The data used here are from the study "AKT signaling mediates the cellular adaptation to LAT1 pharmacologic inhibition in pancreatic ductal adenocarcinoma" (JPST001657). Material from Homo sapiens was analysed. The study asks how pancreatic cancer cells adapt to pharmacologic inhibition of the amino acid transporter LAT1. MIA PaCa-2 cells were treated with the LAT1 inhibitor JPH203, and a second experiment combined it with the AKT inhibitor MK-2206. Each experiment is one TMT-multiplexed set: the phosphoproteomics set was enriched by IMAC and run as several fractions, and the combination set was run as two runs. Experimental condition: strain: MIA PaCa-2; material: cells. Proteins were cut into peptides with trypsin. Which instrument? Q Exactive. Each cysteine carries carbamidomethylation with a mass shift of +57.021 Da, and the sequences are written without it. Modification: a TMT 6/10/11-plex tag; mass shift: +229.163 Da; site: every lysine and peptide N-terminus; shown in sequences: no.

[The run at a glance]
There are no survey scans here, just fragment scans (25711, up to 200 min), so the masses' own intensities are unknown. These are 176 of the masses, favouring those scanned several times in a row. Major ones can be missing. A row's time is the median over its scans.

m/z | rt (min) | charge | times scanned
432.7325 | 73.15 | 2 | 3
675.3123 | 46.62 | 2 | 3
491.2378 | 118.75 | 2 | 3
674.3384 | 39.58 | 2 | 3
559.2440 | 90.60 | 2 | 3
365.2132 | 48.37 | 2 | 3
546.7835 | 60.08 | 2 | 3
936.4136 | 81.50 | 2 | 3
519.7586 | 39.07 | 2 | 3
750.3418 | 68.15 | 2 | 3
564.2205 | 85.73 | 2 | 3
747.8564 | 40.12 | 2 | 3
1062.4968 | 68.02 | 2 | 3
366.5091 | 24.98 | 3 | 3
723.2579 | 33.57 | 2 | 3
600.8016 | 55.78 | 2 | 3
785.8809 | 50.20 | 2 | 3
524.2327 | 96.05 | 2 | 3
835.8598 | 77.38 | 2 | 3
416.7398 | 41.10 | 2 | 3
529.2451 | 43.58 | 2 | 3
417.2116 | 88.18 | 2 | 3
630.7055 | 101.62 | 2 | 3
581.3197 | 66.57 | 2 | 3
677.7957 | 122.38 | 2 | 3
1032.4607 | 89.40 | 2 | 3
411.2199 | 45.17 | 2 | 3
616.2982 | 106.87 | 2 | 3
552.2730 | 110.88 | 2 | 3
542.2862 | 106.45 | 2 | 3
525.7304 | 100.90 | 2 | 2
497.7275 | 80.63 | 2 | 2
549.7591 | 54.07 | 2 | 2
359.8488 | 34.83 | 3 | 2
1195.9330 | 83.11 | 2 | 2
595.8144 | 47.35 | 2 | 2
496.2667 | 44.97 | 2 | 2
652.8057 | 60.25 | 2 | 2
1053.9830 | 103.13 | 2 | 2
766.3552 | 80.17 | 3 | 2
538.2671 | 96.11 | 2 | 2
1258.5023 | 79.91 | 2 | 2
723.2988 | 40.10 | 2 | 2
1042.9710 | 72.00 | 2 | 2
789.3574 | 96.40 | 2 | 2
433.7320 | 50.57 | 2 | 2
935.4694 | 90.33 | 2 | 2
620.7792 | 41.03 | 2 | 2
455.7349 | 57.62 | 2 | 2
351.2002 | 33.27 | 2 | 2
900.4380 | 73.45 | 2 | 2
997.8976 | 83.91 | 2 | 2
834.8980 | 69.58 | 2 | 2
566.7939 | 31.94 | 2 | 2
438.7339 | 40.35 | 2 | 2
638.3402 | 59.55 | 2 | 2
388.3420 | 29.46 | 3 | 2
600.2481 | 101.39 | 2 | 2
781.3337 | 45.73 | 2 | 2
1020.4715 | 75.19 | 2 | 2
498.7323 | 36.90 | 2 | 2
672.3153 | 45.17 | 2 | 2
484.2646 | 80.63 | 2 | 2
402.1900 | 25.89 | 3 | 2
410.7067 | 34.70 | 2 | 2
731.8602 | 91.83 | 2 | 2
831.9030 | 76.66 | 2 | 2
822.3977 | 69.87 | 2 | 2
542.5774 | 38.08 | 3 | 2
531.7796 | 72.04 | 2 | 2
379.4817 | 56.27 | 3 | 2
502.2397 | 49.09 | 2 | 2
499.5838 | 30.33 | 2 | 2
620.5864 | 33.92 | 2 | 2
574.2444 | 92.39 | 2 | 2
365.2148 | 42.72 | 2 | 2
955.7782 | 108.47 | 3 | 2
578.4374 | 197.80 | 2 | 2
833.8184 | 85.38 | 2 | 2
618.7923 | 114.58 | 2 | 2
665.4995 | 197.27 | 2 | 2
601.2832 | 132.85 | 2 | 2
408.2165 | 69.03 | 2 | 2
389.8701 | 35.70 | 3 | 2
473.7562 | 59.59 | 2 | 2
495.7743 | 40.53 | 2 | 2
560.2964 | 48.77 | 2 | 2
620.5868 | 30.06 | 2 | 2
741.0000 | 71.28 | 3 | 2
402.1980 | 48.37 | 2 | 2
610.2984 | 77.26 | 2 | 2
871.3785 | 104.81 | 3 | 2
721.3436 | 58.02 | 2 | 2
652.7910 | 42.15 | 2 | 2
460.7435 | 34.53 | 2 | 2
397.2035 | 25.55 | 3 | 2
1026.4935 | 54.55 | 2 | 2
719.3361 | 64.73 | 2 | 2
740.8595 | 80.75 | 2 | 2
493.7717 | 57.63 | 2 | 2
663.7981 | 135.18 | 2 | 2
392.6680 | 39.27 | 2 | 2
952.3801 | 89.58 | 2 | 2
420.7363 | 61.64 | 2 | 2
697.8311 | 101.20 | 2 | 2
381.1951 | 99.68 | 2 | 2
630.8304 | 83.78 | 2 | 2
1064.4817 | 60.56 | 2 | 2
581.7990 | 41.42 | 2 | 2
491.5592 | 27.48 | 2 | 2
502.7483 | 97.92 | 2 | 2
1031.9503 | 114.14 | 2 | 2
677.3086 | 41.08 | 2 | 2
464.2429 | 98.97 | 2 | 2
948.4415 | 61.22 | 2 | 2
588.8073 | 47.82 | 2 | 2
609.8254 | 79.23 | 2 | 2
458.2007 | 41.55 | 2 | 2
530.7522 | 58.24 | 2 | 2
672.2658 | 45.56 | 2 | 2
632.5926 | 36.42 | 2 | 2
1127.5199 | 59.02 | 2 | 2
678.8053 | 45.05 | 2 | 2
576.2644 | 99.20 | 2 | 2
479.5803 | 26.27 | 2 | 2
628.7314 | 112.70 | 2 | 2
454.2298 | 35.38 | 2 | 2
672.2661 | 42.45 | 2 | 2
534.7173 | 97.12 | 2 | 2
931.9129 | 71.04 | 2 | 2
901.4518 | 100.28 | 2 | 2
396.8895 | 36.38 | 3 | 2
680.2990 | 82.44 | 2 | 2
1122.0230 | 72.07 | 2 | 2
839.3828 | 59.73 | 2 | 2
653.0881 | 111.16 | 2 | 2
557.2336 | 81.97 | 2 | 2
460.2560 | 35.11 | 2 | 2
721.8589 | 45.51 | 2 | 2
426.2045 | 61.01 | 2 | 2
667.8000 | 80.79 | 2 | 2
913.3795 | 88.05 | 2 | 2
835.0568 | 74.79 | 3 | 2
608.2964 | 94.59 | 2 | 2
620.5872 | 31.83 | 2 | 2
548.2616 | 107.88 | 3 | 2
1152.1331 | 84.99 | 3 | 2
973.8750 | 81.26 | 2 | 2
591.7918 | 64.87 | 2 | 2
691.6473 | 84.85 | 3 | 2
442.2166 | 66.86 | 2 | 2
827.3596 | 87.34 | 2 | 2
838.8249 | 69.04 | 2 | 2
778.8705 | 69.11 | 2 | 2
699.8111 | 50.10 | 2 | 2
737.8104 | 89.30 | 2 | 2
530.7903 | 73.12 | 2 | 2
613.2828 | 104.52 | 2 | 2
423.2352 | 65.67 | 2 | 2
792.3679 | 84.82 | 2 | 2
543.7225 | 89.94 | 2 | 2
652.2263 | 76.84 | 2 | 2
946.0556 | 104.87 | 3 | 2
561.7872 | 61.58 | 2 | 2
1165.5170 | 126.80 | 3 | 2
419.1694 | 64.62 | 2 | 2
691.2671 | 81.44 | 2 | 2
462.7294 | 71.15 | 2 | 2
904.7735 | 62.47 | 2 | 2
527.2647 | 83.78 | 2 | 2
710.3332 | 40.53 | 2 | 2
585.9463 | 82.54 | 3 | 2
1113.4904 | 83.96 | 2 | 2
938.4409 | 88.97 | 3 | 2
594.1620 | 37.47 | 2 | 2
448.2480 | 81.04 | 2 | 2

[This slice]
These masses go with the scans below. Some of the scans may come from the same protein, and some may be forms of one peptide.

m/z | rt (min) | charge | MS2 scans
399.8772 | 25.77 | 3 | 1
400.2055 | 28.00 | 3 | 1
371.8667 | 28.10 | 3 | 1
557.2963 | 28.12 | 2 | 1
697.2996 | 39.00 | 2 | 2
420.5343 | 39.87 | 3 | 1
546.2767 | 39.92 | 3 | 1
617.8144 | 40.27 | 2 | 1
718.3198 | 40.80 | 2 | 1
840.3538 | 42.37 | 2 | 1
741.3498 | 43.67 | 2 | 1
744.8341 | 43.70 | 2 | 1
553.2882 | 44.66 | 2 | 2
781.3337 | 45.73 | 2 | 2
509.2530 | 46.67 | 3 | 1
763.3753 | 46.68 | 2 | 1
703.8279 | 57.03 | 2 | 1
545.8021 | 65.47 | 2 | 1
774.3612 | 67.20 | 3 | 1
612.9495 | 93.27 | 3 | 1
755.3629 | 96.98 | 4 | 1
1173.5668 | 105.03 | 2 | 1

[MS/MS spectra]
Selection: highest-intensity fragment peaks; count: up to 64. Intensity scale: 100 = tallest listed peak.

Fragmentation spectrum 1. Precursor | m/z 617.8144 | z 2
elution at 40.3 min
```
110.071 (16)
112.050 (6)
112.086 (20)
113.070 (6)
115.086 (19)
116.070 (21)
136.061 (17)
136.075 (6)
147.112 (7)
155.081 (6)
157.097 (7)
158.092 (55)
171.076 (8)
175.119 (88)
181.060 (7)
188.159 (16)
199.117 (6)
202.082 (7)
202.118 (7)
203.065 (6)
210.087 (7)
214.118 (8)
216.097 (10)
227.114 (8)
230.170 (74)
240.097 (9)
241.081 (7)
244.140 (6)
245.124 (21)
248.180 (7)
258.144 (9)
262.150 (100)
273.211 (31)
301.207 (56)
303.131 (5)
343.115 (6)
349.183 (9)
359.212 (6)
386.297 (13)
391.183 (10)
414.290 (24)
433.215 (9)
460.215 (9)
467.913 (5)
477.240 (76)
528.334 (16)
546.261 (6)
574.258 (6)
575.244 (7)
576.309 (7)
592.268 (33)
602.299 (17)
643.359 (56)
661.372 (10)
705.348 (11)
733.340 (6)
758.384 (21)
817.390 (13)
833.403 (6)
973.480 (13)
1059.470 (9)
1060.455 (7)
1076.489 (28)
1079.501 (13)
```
Identified fragments: 175.119 (y1 +R) | 262.150 (y2 +S) | 477.240 (y4 +TN) | 592.268 (y5 +N(+0.98)) | 301.207 (b1 +A) | 414.290 (b2 +I) | 528.334 (b3 +N) | 643.359 (b4 +D) | 758.384 (b5 +N(+0.98)) | 973.480 (b7 +TN) | 158.092 (y1-NH3) | 244.140 (y2-H2O) | 245.124 (y2-NH3) | 460.215 (y4-NH3) | 574.258 (y5-H2O) | 575.244 (y5-NH3) | 273.211 (a1) | 386.297 (a2) | 202.082 (internal NS) | 216.097 (internal TN) | 303.131 (internal TNS) | 112.086 (immonium R-NH3) | 230.170 (tag ion)
What it could be:
1. AINDN(+0.98)TNSR - 98%

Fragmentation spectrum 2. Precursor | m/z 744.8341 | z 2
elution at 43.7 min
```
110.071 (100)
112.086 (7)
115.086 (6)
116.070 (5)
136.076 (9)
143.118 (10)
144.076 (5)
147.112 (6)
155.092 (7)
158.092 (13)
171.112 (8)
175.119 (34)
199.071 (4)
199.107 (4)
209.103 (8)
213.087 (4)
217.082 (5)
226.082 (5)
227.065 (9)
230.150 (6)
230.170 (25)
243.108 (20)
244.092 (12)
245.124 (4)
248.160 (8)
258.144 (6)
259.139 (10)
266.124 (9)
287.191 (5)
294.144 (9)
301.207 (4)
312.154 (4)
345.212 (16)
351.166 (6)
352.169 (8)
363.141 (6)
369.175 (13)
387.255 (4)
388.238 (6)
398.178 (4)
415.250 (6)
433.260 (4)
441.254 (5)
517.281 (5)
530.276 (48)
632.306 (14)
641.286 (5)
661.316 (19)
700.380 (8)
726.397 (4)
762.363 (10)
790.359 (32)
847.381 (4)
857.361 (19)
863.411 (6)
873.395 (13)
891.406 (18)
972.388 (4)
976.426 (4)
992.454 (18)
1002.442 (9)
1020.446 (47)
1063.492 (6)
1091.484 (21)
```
Identified fragments: 398.178 (y3 +HQN) | 287.191 (b1 +G) | 415.250 (b2 +Q) | 530.276 (b3 +D) | 661.316 (b4 +M) | 790.359 (b5 +E) | 891.406 (b6 +T) | 1020.446 (b7 +E) | 1091.484 (b8 +A) | 243.108 (y2-H2O) | 244.092 (y2-NH3) | 873.395 (b6-H2O) | 1002.442 (b7-H2O) | 387.255 (a2) | 762.363 (a5) | 863.411 (a6) | 992.454 (a7) | 1063.492 (a8) | 209.103 (internal AH) | 266.124 (internal HQ) | 110.071 (immonium H) | 230.170 (tag ion)
What it could be:
1. GQDMETEAHQN - 99%

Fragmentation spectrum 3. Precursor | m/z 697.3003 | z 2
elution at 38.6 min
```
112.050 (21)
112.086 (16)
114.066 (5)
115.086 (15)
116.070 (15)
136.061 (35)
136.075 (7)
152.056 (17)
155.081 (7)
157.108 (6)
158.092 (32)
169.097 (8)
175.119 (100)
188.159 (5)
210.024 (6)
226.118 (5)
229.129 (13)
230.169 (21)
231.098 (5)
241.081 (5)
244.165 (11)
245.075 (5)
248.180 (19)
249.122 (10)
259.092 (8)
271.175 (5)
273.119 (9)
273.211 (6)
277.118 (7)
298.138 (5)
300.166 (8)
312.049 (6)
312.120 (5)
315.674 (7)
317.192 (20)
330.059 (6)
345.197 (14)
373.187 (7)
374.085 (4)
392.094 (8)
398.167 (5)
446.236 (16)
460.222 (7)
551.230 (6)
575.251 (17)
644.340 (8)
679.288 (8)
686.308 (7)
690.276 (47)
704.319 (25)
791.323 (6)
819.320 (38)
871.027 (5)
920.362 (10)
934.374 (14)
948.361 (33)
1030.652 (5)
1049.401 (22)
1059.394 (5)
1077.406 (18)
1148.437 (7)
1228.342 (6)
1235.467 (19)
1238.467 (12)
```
Identified fragments: 175.119 (y1 +R) | 317.192 (y3 +AA) | 446.236 (y4 +E) | 704.319 (y6 +EE) | 934.374 (y8 +DD) | 1049.401 (y9 +D) | 345.197 (b1 +N(+0.98)) | 460.222 (b2 +D) | 575.251 (b3 +D) | 690.276 (b4 +D) | 819.320 (b5 +E) | 948.361 (b6 +E) | 1077.406 (b7 +E) | 1148.437 (b8 +A) | 157.108 (y1-H2O) | 158.092 (y1-NH3) | 229.129 (y2-NH3) | 300.166 (y3-NH3) | 686.308 (y6-H2O) | 1059.394 (b7-H2O) | 791.323 (a5) | 920.362 (a6) | 231.098 (internal EE-CO) | 241.081 (internal EE-H2O) | 245.075 (internal DE) | 259.092 (internal EE) | 112.086 (immonium R-NH3) | 230.169 (tag ion)
What it could be:
1. N(+0.98)DDDEEEAAR - 99%

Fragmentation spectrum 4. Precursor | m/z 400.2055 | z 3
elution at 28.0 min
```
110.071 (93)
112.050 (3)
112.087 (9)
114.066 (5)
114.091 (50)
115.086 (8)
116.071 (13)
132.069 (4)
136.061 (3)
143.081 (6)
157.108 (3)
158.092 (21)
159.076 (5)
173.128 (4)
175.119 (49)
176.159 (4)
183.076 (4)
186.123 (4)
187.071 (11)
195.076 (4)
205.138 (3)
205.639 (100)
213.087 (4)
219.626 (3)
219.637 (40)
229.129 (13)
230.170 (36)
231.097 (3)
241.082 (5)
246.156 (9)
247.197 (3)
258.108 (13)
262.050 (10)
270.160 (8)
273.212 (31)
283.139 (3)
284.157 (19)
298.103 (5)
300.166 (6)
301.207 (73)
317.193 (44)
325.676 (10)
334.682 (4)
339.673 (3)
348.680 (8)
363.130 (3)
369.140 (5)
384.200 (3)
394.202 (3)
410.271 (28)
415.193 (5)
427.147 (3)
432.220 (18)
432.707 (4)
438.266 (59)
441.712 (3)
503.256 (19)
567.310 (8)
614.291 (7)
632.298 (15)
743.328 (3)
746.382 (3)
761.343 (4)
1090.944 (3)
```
Identified fragments: 175.119 (y1 +R) | 246.156 (y2 +A) | 317.193 (y3 +A) | 432.220 (y4 +N(+0.98)) | 503.256 (y5 +A) | 632.298 (y6 +E) | 761.343 (y7 +E) | 301.207 (b1 +A) | 438.266 (b2 +H) | 219.637 (b2(2+)) | 567.310 (b3 +E) | 284.157 (b3(2+)) | 348.680 (b4(2+) +E) | 384.200 (b5(2+) +A) | 441.712 (b6(2+) +N(+0.98)) | 157.108 (y1-H2O) | 158.092 (y1-NH3) | 229.129 (y2-NH3) | 300.166 (y3-NH3) | 415.193 (y4-NH3) | 614.291 (y6-H2O) | 743.328 (y7-H2O) | 339.673 (b4-H2O(2+)) | 432.707 (b6-H2O(2+)) | 273.212 (a1) | 410.271 (a2) | 394.202 (precursor-H2O(3+)) | 115.086 (internal AA-CO) | 143.081 (internal AA) | 159.076 (internal AN(+0.98)-CO) | 187.071 (internal AN(+0.98)) | 258.108 (internal AN(+0.98)A) | 110.071 (immonium H) | 112.087 (immonium R-NH3) | 230.170 (tag ion)
What it could be:
1. AHEEAN(+0.98)AAR - 99%

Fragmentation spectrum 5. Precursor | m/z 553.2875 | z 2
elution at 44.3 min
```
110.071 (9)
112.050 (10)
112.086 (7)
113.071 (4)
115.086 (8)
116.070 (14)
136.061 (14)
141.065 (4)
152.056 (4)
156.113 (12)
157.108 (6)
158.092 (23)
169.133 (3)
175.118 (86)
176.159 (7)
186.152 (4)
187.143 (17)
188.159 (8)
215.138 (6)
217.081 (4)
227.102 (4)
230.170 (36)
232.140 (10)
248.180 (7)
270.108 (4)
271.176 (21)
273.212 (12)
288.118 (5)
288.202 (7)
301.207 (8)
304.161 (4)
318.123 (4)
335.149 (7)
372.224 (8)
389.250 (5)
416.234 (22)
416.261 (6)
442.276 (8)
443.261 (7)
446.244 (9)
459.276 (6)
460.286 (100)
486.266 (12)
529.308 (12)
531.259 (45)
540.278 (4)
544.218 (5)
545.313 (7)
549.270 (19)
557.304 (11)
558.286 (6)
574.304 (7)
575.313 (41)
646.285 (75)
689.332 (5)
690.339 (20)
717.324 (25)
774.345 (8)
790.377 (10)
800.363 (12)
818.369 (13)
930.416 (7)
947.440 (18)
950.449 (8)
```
Identified fragments: 175.118 (y1 +R) | 288.202 (y2 +I) | 389.250 (y3 +T) | 460.286 (y4 +A) | 575.313 (y5 +N(+0.98)) | 690.339 (y6 +D) | 301.207 (b1 +A) | 416.234 (b2 +D) | 531.259 (b3 +D) | 646.285 (b4 +N(+0.98)) | 717.324 (b5 +A) | 818.369 (b6 +T) | 157.108 (y1-H2O) | 158.092 (y1-NH3) | 271.176 (y2-NH3) | 372.224 (y3-NH3) | 442.276 (y4-H2O) | 443.261 (y4-NH3) | 557.304 (y5-H2O) | 558.286 (y5-NH3) | 800.363 (b6-H2O) | 273.212 (a1) | 689.332 (a5) | 790.377 (a6) | 187.143 (internal TI-CO) | 215.138 (internal TI) | 270.108 (internal N(+0.98)AT-H2O) | 288.118 (internal N(+0.98)AT) | 112.086 (immonium R-NH3) | 230.170 (tag ion)
What it could be:
1. ADDN(+0.98)ATIR - 99%

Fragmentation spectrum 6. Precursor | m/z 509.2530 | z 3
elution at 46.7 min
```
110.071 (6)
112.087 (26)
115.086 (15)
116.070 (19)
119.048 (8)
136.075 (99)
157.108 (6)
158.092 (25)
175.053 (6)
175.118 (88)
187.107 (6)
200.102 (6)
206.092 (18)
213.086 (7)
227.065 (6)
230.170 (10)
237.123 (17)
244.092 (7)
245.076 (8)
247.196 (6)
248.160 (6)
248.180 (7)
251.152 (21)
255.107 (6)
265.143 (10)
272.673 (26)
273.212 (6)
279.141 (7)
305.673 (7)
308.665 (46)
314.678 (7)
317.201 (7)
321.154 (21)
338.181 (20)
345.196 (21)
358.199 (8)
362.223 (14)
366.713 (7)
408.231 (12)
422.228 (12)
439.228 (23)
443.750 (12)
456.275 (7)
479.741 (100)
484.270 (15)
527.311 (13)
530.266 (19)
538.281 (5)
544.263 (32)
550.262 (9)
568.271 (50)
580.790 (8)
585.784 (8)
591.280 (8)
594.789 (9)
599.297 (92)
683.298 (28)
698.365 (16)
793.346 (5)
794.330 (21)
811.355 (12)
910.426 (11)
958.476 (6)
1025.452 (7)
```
Identified fragments: 175.118 (y1 +R) | 338.181 (y2 +Y) | 439.228 (y3 +T) | 568.271 (y4 +E) | 683.298 (y5 +D) | 811.355 (y6 +Q) | 910.426 (y7 +V) | 1025.452 (y8 +D) | 591.280 (y9(2+) +R) | 345.196 (b1 +D) | 251.152 (b2(2+) +R) | 308.665 (b3(2+) +D) | 358.199 (b4(2+) +V) | 422.228 (b5(2+) +Q) | 958.476 (b6 +D) | 479.741 (b6(2+)) | 544.263 (b7(2+) +E) | 594.789 (b8(2+) +T) | 157.108 (y1-H2O) | 158.092 (y1-NH3) | 321.154 (y2-NH3) | 550.262 (y4-H2O) | 793.346 (y6-H2O) | 794.330 (y6-NH3) | 484.270 (b2-NH3) | 599.297 (b3-NH3) | 698.365 (b4-NH3) | 585.784 (b8-H2O(2+)) | 317.201 (a1) | 227.065 (internal DE-H2O) | 244.092 (internal QD) | 245.076 (internal DE) | 112.087 (immonium R-NH3) | 136.075 (immonium Y) | 230.170 (tag ion)
What it could be:
1. DRDVQDETYR - 99%

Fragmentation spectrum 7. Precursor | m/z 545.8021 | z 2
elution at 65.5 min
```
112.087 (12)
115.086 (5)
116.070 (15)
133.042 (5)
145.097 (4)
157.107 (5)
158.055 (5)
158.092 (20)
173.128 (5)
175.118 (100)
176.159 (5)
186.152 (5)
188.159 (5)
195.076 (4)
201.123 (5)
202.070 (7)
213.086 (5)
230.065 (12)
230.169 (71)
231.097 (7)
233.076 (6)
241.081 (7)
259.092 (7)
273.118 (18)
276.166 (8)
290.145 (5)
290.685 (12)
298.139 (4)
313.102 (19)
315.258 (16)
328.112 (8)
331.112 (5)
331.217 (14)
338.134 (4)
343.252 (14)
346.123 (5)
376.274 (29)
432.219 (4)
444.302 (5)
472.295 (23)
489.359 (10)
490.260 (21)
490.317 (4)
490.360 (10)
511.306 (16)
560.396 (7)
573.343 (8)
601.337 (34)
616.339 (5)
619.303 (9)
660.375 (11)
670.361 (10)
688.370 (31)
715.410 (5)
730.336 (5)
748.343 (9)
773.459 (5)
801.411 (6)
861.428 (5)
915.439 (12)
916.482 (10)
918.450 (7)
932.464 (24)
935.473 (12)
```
Identified fragments: 175.118 (y1 +R) | 290.145 (y2 +D) | 490.260 (y4 +SI) | 619.303 (y5 +E) | 748.343 (y6 +E) | 343.252 (b1 +I) | 472.295 (b2 +E) | 601.337 (b3 +E) | 688.370 (b4 +S) | 916.482 (b6 +ID) | 157.107 (y1-H2O) | 158.092 (y1-NH3) | 273.118 (y2-NH3) | 730.336 (y6-H2O) | 670.361 (b4-H2O) | 315.258 (a1) | 444.302 (a2) | 573.343 (a3) | 660.375 (a4) | 173.128 (internal SI-CO) | 201.123 (internal SI) | 231.097 (internal EE-CO) | 241.081 (internal EE-H2O) | 259.092 (internal EE) | 328.112 (internal EES-H2O) | 346.123 (internal EES) | 112.087 (immonium R-NH3) | 230.169 (tag ion)
What it could be:
1. IEESIDR - 90%

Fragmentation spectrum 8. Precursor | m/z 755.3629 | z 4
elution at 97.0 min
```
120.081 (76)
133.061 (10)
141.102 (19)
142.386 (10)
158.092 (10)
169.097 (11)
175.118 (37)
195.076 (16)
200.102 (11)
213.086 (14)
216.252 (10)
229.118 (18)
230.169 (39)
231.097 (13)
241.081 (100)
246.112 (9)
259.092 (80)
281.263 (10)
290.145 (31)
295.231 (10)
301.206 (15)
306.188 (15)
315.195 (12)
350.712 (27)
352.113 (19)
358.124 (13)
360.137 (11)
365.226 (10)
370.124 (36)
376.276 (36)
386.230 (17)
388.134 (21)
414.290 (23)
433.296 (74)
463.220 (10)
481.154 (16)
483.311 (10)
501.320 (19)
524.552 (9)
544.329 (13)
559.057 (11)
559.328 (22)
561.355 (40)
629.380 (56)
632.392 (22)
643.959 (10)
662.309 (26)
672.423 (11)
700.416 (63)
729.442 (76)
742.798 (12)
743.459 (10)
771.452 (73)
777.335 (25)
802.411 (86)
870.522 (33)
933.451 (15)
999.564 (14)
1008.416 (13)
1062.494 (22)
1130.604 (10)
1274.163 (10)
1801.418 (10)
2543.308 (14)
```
Identified fragments: 376.276 (y1 +K) | 433.296 (y2 +G) | 561.355 (y3 +Q) | 632.392 (y4 +A) | 729.442 (y5 +P) | 365.226 (y5(2+)) | 301.206 (b1 +A) | 414.290 (b2 +L) | 501.320 (b3 +S) | 629.380 (b4 +Q) | 700.416 (b5 +A) | 771.452 (b6 +A) | 870.522 (b7 +V) | 999.564 (b8 +E) | 544.329 (y3-NH3) | 483.311 (b3-H2O) | 672.423 (a5) | 743.459 (a6) | 370.124 (internal EEE-H2O) | 388.134 (internal EEE) | 230.169 (tag ion)
What it could be:
1. ALSQAAVEEEEEEEEEEEPAQGK - 99%

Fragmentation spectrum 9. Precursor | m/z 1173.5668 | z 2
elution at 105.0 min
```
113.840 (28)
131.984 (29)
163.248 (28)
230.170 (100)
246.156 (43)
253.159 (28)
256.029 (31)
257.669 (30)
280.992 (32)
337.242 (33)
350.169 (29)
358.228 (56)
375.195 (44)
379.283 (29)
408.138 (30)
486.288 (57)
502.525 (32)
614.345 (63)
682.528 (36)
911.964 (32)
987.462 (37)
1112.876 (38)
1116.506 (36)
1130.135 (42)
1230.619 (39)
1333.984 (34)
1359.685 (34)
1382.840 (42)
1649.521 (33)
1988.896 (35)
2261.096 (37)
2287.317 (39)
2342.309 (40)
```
Identified fragments: 246.156 (y2 +AR) | 375.195 (y3 +E) | 1230.619 (y11) | 1359.685 (y12 +E) | 1988.896 (y17) | 358.228 (b1 +Q) | 486.288 (b2 +Q) | 614.345 (b3 +Q) | 987.462 (b6 +EED) | 1116.506 (b7 +E) | 230.170 (tag ion)
What it could be:
1. QQQEEDEQETAALLEEAR - 90%

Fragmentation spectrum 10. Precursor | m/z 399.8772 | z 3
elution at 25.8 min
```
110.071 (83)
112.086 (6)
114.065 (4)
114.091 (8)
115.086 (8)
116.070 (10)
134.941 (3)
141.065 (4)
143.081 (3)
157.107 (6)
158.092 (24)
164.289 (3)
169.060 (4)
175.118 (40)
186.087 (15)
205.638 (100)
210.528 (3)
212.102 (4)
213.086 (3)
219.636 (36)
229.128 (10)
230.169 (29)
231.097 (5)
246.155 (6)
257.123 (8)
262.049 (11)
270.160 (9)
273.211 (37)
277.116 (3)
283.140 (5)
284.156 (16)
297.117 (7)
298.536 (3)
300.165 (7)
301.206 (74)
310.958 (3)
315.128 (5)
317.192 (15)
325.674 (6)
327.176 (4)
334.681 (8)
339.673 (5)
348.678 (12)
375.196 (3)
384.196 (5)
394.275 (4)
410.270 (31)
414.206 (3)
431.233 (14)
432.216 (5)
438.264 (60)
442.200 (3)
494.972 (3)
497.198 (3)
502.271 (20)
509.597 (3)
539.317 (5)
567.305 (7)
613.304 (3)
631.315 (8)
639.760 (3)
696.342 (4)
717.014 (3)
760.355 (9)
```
Relative to scan 4, the neutral mass is about 0.98 Da lighter. Shared peaks include scan 4's b2(2+), b3, b3(2+), b4(2+), b5(2+), y1, y2 and y3. Moved by the same mass: that scan's y4 to 431.233, y5 to 502.271, y6 to 631.315, y7 to 760.355.
Identified fragments: 175.118 (y1 +R) | 246.155 (y2 +A) | 317.192 (y3 +A) | 431.233 (y4 +N) | 502.271 (y5 +A) | 631.315 (y6 +E) | 760.355 (y7 +E) | 301.206 (b1 +A) | 438.264 (b2 +H) | 219.636 (b2(2+)) | 567.305 (b3 +E) | 284.156 (b3(2+)) | 696.342 (b4 +E) | 348.678 (b4(2+)) | 384.196 (b5(2+) +A) | 157.107 (y1-H2O) | 158.092 (y1-NH3) | 229.128 (y2-NH3) | 300.165 (y3-NH3) | 414.206 (y4-NH3) | 613.304 (y6-H2O) | 339.673 (b4-H2O(2+)) | 432.216 (b6-H2O(2+)) | 273.211 (a1) | 410.270 (a2) | 539.317 (a3) | 115.086 (internal AA-CO) | 143.081 (internal AA) | 186.087 (internal AN) | 257.123 (internal ANA) | 297.117 (internal EAN-H2O) | 315.128 (internal EAN) | 110.071 (immonium H) | 112.086 (immonium R-NH3) | 230.169 (tag ion)
What it could be:
1. AHEEANAAR - 99%

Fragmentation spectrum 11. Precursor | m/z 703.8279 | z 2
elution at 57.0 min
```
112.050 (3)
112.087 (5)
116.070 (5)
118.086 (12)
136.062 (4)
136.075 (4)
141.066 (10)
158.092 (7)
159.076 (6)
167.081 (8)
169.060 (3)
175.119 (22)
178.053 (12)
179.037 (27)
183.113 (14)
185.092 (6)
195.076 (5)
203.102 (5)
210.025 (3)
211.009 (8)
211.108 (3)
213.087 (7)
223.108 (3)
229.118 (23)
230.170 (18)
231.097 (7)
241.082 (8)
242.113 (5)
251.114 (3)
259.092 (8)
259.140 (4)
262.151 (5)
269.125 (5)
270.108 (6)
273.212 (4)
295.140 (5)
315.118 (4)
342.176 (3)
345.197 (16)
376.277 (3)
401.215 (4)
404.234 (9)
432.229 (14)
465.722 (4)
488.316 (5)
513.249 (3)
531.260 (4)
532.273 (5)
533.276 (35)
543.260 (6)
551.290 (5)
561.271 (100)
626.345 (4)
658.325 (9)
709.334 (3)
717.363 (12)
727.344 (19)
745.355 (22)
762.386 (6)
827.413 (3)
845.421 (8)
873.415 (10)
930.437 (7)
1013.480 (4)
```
Identified fragments: 118.086 (y1 +V) | 345.197 (b1 +D) | 432.229 (b2 +S) | 561.271 (b3 +E) | 658.325 (b4 +P) | 745.355 (b5 +S) | 873.415 (b6 +Q) | 930.437 (b7 +G) | 229.118 (y2-H2O) | 543.260 (b3-H2O) | 727.344 (b5-H2O) | 1013.480 (b8-H2O) | 404.234 (a2) | 533.276 (a3) | 717.363 (a5) | 845.421 (a6) | 141.066 (internal GT-H2O) | 159.076 (internal GT) | 167.081 (internal PS-H2O) | 185.092 (internal PS) | 203.102 (internal TE-CO) | 213.087 (internal TE-H2O) | 231.097 (internal TE) | 241.082 (internal EE-H2O) | 259.092 (internal EE) | 230.170 (tag ion)
What it could be:
1. DSEPSQGTEEV - 99%

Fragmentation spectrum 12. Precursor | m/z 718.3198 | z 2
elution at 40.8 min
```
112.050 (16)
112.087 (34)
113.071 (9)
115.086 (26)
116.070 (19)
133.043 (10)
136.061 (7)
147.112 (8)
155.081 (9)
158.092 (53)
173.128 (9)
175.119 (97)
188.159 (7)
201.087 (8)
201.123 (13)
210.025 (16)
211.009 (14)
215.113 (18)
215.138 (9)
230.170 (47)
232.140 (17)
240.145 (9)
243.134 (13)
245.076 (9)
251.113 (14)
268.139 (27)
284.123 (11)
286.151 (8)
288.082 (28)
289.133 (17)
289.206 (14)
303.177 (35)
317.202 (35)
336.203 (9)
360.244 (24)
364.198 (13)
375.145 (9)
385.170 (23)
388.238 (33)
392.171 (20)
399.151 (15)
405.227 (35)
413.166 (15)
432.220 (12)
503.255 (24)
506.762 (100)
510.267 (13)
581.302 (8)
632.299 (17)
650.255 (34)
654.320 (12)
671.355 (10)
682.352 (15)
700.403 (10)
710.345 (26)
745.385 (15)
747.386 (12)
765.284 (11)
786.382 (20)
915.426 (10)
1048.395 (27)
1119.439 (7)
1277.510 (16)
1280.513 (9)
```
Identified fragments: 175.119 (y1 +R) | 232.140 (y2 +G) | 392.171 (y3 +C) | 650.255 (y5 +EE) | 765.284 (y6 +D) | 1048.395 (y9 +PGE) | 1119.439 (y10 +A) | 317.202 (b1 +S) | 388.238 (b2 +A) | 671.355 (b5 +PGE) | 786.382 (b6 +D) | 915.426 (b7 +E) | 158.092 (y1-NH3) | 215.113 (y2-NH3) | 375.145 (y3-NH3) | 289.206 (a1) | 360.244 (a2) | 284.123 (internal PGE) | 399.151 (internal PGED) | 112.087 (immonium R-NH3) | 133.043 (immonium C(cam)) | 230.170 (tag ion)
What it could be:
1. SAPGEDEECGR - 99%

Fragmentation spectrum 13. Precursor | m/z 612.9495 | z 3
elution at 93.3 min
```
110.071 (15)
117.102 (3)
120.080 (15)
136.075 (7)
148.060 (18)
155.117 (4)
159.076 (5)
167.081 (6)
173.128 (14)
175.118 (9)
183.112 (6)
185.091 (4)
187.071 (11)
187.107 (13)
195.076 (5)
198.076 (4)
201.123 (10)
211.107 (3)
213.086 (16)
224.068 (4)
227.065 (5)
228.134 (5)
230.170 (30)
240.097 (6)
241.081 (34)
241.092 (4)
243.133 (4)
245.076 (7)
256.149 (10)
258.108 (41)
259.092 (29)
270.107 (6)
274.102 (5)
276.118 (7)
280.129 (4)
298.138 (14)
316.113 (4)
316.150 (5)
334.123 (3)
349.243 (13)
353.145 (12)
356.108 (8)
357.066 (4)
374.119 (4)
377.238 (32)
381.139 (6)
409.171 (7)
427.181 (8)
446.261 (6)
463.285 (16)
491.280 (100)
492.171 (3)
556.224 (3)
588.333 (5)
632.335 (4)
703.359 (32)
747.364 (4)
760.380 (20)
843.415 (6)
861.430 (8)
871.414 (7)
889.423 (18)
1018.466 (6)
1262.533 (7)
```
Identified fragments: 148.060 (y1 +E) | 276.118 (y2 +Q) | 377.238 (b1 +F) | 491.280 (b2 +N) | 588.333 (b3 +P) | 703.359 (b4 +D) | 760.380 (b5 +G) | 889.423 (b6 +E) | 1018.466 (b7 +E) | 1262.533 (b9 +ED) | 258.108 (y2-H2O) | 259.092 (y2-NH3) | 871.414 (b6-H2O) | 349.243 (a1) | 463.285 (a2) | 861.430 (a6) | 159.076 (internal GE-CO) | 173.128 (internal VT-CO) | 183.112 (internal VT-H2O) | 185.091 (internal PD-CO) | 187.071 (internal GE) | 201.123 (internal VT) | 213.086 (internal PD) | 227.065 (internal ED-H2O) | 228.134 (internal VQ) | 245.076 (internal ED) | 270.107 (internal PDG) | 298.138 (internal DVT-H2O) | 316.113 (internal GEE) | 316.150 (internal DVT) | 356.108 (internal EED-H2O) | 374.119 (internal EED) | 120.080 (immonium F) | 230.170 (tag ion)
What it could be:
1. FNPDGEEEDVTVQE - 99%

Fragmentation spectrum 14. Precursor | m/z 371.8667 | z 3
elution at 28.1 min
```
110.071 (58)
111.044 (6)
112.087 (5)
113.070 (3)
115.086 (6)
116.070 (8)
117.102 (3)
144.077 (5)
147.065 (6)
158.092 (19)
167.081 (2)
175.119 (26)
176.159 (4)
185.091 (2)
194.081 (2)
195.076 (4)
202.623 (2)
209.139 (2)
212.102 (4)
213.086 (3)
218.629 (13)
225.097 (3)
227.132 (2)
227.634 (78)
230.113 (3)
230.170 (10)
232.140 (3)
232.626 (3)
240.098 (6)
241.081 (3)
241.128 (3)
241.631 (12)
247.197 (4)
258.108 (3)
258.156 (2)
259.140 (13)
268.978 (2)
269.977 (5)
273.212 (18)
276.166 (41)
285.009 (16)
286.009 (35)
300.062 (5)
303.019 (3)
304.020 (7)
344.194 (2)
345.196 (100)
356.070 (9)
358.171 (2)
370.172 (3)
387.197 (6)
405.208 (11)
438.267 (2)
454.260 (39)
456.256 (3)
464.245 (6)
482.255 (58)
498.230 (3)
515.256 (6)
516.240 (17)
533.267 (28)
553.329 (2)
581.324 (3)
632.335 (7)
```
Identified fragments: 175.119 (y1 +R) | 276.166 (y2 +T) | 405.208 (y3 +E) | 533.267 (y4 +Q) | 632.335 (y5 +V) | 345.196 (b1 +D) | 482.255 (b2 +H) | 241.631 (b2(2+)) | 581.324 (b3 +V) | 158.092 (y1-NH3) | 258.156 (y2-H2O) | 259.140 (y2-NH3) | 387.197 (y3-H2O) | 515.256 (y4-H2O) | 516.240 (y4-NH3) | 464.245 (b2-H2O) | 232.626 (b2-H2O(2+)) | 454.260 (a2) | 553.329 (a3) | 230.113 (internal QE-CO) | 240.098 (internal QE-H2O) | 258.108 (internal QE) | 110.071 (immonium H) | 112.087 (immonium R-NH3) | 230.170 (tag ion)
What it could be:
1. DHVQETR - 99%

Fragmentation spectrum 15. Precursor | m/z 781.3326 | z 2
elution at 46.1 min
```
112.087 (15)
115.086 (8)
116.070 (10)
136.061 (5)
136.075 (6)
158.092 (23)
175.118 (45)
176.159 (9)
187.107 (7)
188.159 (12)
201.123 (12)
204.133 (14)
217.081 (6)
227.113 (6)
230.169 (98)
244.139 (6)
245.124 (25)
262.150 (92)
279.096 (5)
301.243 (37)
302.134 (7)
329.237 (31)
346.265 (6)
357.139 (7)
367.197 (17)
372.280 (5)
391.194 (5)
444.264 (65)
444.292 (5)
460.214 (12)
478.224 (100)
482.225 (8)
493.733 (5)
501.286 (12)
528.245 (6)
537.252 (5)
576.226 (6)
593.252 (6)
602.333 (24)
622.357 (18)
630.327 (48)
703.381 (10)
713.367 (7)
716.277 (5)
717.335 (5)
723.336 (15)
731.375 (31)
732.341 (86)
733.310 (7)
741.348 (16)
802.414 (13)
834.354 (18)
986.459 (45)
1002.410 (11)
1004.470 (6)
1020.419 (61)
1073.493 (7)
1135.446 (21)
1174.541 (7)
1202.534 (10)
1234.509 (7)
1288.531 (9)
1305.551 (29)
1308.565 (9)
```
Identified fragments: 175.118 (y1 +R) | 262.150 (y2 +S) | 391.194 (y3 +E) | 478.224 (y4 +S) | 593.252 (y5 +D) | 329.237 (b1 +V) | 444.264 (b2 +D) | 501.286 (b3 +G) | 630.327 (b4 +E) | 731.375 (b5 +T) | 802.414 (b6 +A) | 158.092 (y1-NH3) | 244.139 (y2-H2O) | 245.124 (y2-NH3) | 460.214 (y4-H2O) | 576.226 (y5-NH3) | 733.310 (y7-H3PO4) | 834.354 (y8-H3PO4) | 1020.419 (y10-H3PO4) | 1135.446 (y11-H3PO4) | 713.367 (b5-H2O) | 986.459 (b8-H3PO4) | 1073.493 (b9-H3PO4) | 1202.534 (b10-H3PO4) | 301.243 (a1) | 602.333 (a4) | 703.381 (a5) | 732.341 (precursor-H3PO4(2+)) | 217.081 (internal SE) | 302.134 (internal ETA) | 112.087 (immonium R-NH3) | 230.169 (tag ion)
What it could be:
1. VDGETAS(+79.97)DSESR - 98%

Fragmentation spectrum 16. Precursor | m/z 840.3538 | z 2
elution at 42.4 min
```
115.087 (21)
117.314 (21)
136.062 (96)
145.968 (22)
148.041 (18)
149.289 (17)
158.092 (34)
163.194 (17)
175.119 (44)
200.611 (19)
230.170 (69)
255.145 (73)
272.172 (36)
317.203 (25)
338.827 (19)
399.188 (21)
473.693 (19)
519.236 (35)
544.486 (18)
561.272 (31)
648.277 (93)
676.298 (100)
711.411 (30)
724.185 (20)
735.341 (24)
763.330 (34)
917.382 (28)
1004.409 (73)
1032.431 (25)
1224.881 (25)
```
Identified fragments: 175.119 (y1 +R) | 272.172 (y2 +P) | 519.236 (y4 +SC) | 648.277 (y5 +E) | 917.382 (y8 +PGD) | 1004.409 (y9 +S) | 317.203 (b1 +S) | 561.272 (b3 +ED) | 676.298 (b4 +D) | 763.330 (b5 +S) | 1032.431 (b8 +PGD) | 158.092 (y1-NH3) | 255.145 (y2-NH3) | 735.341 (a5) | 230.170 (tag ion)
What it could be:
1. SEDDSPGDESCPR - 99%

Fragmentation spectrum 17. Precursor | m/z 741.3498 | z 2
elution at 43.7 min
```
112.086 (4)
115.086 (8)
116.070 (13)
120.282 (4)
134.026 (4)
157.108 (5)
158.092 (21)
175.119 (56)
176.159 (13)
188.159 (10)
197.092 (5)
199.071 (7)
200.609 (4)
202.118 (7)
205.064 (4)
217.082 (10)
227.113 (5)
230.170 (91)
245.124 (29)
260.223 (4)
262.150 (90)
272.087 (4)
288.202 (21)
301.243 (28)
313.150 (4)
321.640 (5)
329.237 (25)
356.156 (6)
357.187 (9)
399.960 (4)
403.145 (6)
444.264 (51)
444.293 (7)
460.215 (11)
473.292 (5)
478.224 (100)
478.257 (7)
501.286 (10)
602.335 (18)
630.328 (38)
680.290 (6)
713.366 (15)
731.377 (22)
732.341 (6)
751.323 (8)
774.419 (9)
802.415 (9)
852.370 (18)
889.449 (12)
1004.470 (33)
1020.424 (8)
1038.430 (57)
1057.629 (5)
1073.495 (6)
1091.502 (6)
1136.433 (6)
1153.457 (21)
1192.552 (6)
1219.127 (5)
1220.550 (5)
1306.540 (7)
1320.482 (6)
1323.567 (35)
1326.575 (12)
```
Compared with scan 15, this peptide measures about 79.97 Da lighter. The peaks in common include scan 15's b2, b3, b4, b5, b6, y1, y2 and y4.
Identified fragments: 175.119 (y1 +R) | 262.150 (y2 +S) | 478.224 (y4 +SE) | 680.290 (y6 +SD) | 751.323 (y7 +A) | 852.370 (y8 +T) | 1038.430 (y10 +GE) | 1153.457 (y11 +D) | 329.237 (b1 +V) | 444.264 (b2 +D) | 501.286 (b3 +G) | 630.328 (b4 +E) | 731.377 (b5 +T) | 802.415 (b6 +A) | 889.449 (b7 +S) | 1004.470 (b8 +D) | 1091.502 (b9 +S) | 1220.550 (b10 +E) | 157.108 (y1-H2O) | 158.092 (y1-NH3) | 245.124 (y2-NH3) | 460.215 (y4-H2O) | 1020.424 (y10-H2O) | 1136.433 (y11-NH3) | 713.366 (b5-H2O) | 1073.495 (b9-H2O) | 301.243 (a1) | 473.292 (a3) | 602.335 (a4) | 774.419 (a6) | 1192.552 (a10) | 732.341 (precursor-H2O(2+)) | 199.071 (internal SE-H2O) | 217.082 (internal SE) | 403.145 (internal DGET) | 112.086 (immonium R-NH3) | 230.170 (tag ion)
What it could be:
1. VDGETASDSESR - 99%

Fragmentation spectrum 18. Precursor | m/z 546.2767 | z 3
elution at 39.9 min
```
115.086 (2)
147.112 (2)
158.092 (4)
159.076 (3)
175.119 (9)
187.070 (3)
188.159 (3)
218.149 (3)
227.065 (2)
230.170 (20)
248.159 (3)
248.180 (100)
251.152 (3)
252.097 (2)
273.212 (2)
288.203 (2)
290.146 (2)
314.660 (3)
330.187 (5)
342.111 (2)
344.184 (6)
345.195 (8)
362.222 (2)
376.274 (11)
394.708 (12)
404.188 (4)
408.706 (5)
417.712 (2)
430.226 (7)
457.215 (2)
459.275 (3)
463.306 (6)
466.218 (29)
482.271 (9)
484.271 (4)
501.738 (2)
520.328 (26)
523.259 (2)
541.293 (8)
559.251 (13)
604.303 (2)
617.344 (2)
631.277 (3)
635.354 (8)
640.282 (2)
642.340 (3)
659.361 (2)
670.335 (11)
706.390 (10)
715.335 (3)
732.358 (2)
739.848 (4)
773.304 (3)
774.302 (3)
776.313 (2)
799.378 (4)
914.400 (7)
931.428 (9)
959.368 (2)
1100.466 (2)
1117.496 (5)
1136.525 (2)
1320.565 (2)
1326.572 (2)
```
Identified fragments: 376.274 (y1 +K) | 463.306 (y2 +S) | 520.328 (y3 +G) | 635.354 (y4 +D) | 706.390 (y5 +A) | 1136.525 (y9) | 345.195 (b1 +D) | 251.152 (b2(2+) +R) | 344.184 (b4(2+) +GE) | 408.706 (b5(2+) +E) | 931.428 (b6 +D) | 466.218 (b6(2+)) | 501.738 (b7(2+) +A) | 1117.496 (b8 +D) | 559.251 (b8(2+)) | 631.277 (b10(2+) +GS) | 617.344 (y4-H2O) | 484.271 (b2-NH3) | 541.293 (b3-NH3) | 670.335 (b4-NH3) | 799.378 (b5-NH3) | 914.400 (b6-NH3) | 457.215 (b6-H2O(2+)) | 1100.466 (b8-NH3) | 159.076 (internal GE-CO) | 187.070 (internal GE) | 230.170 (tag ion)
What it could be:
1. DRGEEDADGSK - 99%

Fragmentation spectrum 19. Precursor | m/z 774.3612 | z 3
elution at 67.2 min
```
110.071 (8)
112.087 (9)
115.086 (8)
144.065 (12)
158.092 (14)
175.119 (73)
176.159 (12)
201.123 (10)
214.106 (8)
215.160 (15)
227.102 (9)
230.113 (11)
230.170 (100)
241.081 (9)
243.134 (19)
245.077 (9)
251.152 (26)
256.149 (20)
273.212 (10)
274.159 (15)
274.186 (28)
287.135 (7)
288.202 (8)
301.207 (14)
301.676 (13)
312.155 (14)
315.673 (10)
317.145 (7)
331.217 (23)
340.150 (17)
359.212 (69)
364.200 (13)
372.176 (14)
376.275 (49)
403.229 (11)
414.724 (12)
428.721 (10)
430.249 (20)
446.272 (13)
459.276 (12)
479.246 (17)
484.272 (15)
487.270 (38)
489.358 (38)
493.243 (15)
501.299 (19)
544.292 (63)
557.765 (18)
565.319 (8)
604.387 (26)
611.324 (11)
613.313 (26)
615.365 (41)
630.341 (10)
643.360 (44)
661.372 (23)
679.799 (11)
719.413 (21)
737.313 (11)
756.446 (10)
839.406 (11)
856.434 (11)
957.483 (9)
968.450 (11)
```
Identified fragments: 376.275 (y1 +K) | 489.358 (y2 +L) | 604.387 (y3 +D) | 719.413 (y4 +D) | 501.299 (b2 +RD) | 251.152 (b2(2+)) | 630.341 (b3 +E) | 315.673 (b3(2+)) | 364.200 (b4(2+) +P) | 856.434 (b5 +E) | 428.721 (b5(2+)) | 493.243 (b6(2+) +E) | 557.765 (b7(2+) +E) | 679.799 (b9(2+) +ED) | 737.313 (b10(2+) +D) | 484.272 (b2-NH3) | 613.313 (b3-NH3) | 839.406 (b5-NH3) | 968.450 (b6-NH3) | 112.087 (immonium R-NH3) | 230.170 (tag ion)
What it could be:
1. RDEPEEEEDDEDDLK - 99%

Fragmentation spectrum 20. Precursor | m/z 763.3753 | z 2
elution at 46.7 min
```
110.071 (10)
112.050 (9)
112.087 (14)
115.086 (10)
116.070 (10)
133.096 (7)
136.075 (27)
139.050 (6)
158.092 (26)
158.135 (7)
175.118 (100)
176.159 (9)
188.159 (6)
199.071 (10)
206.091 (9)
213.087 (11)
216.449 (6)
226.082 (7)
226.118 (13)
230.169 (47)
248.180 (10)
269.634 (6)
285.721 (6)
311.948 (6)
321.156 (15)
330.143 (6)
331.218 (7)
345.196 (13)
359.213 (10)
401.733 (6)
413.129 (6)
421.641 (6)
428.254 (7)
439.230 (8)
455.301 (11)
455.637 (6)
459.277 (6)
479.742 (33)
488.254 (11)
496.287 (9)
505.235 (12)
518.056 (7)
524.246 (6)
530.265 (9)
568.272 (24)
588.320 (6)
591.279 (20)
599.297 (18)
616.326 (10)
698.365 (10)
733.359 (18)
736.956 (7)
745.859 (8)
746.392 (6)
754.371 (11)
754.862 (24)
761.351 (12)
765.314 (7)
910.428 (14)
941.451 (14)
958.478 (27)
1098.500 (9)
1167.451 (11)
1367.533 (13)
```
The same neutral mass as scan 6, in a different charge state and at about the same time. Recurring here: scan 6's b1, b6, b6(2+), y1, y3, y4, y7 and y9(2+).
Identified fragments: 175.118 (y1 +R) | 439.230 (y3 +TY) | 568.272 (y4 +E) | 910.428 (y7 +VQD) | 591.279 (y9(2+) +RD) | 345.196 (b1 +D) | 616.326 (b3 +RD) | 958.478 (b6 +VQD) | 479.742 (b6(2+)) | 158.092 (y1-NH3) | 321.156 (y2-NH3) | 599.297 (b3-NH3) | 698.365 (b4-NH3) | 941.451 (b6-NH3) | 754.371 (precursor-H2O(2+)) | 754.862 (precursor-NH3(2+)) | 112.087 (immonium R-NH3) | 136.075 (immonium Y) | 230.169 (tag ion)
What it could be:
1. DRDVQDETYR - 95%

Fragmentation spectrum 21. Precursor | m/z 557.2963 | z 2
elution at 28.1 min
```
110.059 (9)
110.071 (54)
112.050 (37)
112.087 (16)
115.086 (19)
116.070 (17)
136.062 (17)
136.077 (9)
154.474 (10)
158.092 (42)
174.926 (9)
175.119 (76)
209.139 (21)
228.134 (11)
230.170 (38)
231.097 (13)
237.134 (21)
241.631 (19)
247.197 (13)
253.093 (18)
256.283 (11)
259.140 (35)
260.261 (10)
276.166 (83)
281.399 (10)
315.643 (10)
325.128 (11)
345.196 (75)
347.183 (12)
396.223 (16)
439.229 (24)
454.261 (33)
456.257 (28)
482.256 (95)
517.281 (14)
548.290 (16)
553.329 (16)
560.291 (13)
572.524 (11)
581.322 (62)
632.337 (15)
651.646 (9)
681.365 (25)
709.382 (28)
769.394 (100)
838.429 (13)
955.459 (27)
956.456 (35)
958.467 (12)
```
Same neutral mass as scan 14, in a different charge state and at about the same time. Shared peaks include that scan's b1, b2, b3, y1, y2 and y5.
Identified fragments: 175.119 (y1 +R) | 276.166 (y2 +T) | 632.337 (y5 +VQE) | 769.394 (y6 +H) | 345.196 (b1 +D) | 482.256 (b2 +H) | 581.322 (b3 +V) | 709.382 (b4 +Q) | 838.429 (b5 +E) | 158.092 (y1-NH3) | 259.140 (y2-NH3) | 454.261 (a2) | 553.329 (a3) | 548.290 (precursor-H2O(2+)) | 209.139 (internal HV-CO) | 228.134 (internal VQ) | 231.097 (internal ET) | 237.134 (internal HV) | 110.071 (immonium H) | 112.087 (immonium R-NH3) | 230.170 (tag ion)
What it could be:
1. DHVQETR - 95%

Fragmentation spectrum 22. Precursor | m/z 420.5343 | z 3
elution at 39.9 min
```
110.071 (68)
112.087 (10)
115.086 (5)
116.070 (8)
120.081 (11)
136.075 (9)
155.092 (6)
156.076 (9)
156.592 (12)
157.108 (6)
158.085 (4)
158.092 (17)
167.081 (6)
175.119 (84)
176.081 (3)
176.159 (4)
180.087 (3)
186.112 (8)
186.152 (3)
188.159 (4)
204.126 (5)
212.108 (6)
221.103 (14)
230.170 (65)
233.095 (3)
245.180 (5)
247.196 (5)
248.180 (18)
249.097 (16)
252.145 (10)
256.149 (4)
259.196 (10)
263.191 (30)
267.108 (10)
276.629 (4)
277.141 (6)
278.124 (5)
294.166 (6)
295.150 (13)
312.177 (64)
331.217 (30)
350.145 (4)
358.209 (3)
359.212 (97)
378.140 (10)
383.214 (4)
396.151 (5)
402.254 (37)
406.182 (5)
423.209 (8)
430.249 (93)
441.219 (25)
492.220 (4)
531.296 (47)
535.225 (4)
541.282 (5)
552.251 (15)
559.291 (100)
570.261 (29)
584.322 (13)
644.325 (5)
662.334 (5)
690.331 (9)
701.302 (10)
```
Identified fragments: 175.119 (y1 +R) | 312.177 (y2 +H) | 156.592 (y2(2+)) | 441.219 (y3 +E) | 570.261 (y4 +E) | 701.302 (y5 +M) | 359.212 (b1 +E) | 430.249 (b2 +A) | 559.291 (b3 +E) | 690.331 (b4 +M) | 157.108 (y1-H2O) | 158.092 (y1-NH3) | 294.166 (y2-H2O) | 295.150 (y2-NH3) | 423.209 (y3-H2O) | 212.108 (y3-H2O(2+)) | 552.251 (y4-H2O) | 276.629 (y4-H2O(2+)) | 541.282 (b3-H2O) | 331.217 (a1) | 402.254 (a2) | 531.296 (a3) | 662.334 (a4) | 249.097 (internal EH-H2O) | 267.108 (internal EH) | 378.140 (internal EEH-H2O) | 396.151 (internal EEH) | 110.071 (immonium H) | 112.087 (immonium R-NH3) | 230.170 (tag ion)
What it could be:
1. EAEMEEHR - 99%

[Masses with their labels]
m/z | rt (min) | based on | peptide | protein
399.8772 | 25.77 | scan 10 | AHEEANAAR | PRPF3
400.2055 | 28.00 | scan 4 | AHEEAN(+0.98)AAR | PRPF3
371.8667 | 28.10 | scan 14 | DHVQETR | RRP12
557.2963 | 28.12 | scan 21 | DHVQETR | RRP12
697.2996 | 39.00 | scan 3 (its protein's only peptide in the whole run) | N(+0.98)DDDEEEAAR | CALD1 (or a close relative) (rests on one peptide)
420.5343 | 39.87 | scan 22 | EAEMEEHR | EIF4G1
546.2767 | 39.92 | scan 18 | DRGEEDADGSK | EIF4G1
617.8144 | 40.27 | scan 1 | AINDN(+0.98)TNSR | TMED2
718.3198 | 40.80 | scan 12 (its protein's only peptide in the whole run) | SAPGEDEECGR | SORT1 (rests on one peptide)
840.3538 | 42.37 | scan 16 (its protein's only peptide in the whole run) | SEDDSPGDESCPR | LYST (rests on one peptide)
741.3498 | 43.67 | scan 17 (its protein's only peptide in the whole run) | VDGETASDSESR | CDS2 (rests on one peptide)
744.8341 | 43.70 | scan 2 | GQDMETEAHQN | TMED2
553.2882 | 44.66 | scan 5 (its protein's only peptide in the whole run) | ADDN(+0.98)ATIR | EIF3G (rests on one peptide)
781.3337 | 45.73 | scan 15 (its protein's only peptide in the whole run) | VDGETAS(+79.97)DSESR | CDS2 (rests on one peptide)
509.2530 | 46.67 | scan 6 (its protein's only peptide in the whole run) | DRDVQDETYR | PUS1 (rests on one peptide)
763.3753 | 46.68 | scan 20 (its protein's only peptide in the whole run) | DRDVQDETYR | PUS1 (rests on one peptide)
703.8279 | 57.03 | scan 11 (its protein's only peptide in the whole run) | DSEPSQGTEEV | LDLRAD3 (rests on one peptide)
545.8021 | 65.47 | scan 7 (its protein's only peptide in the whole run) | IEESIDR | MCM6 (rests on one peptide)
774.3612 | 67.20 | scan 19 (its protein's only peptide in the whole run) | RDEPEEEEDDEDDLK | WNK2 (rests on one peptide)
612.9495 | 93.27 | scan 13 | FNPDGEEEDVTVQE | CEP170
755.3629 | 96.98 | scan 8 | ALSQAAVEEEEEEEEEEEPAQGK | RRP12
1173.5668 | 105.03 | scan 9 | QQQEEDEQETAALLEEAR | YJU2

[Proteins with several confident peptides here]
- Scans 1 and 2: 2 peptides of Transmembrane emp24 domain-containing protein 2 (TMED2, Q15363). These scans cover residues 118-128 and 160-168 of its 201 residues.
- Scans 8, 14 and 21: 2 peptides of RRP12-like protein (RRP12, Q5JTH9). These scans cover residues 575-581 and 1047-1069 of its 1297 residues.
- Scans 18 and 22: 2 peptides of Eukaryotic translation initiation factor 4 gamma 1 (EIF4G1, Q04637). These scans cover residues 746-756 and 1008-1015 of its 1599 residues.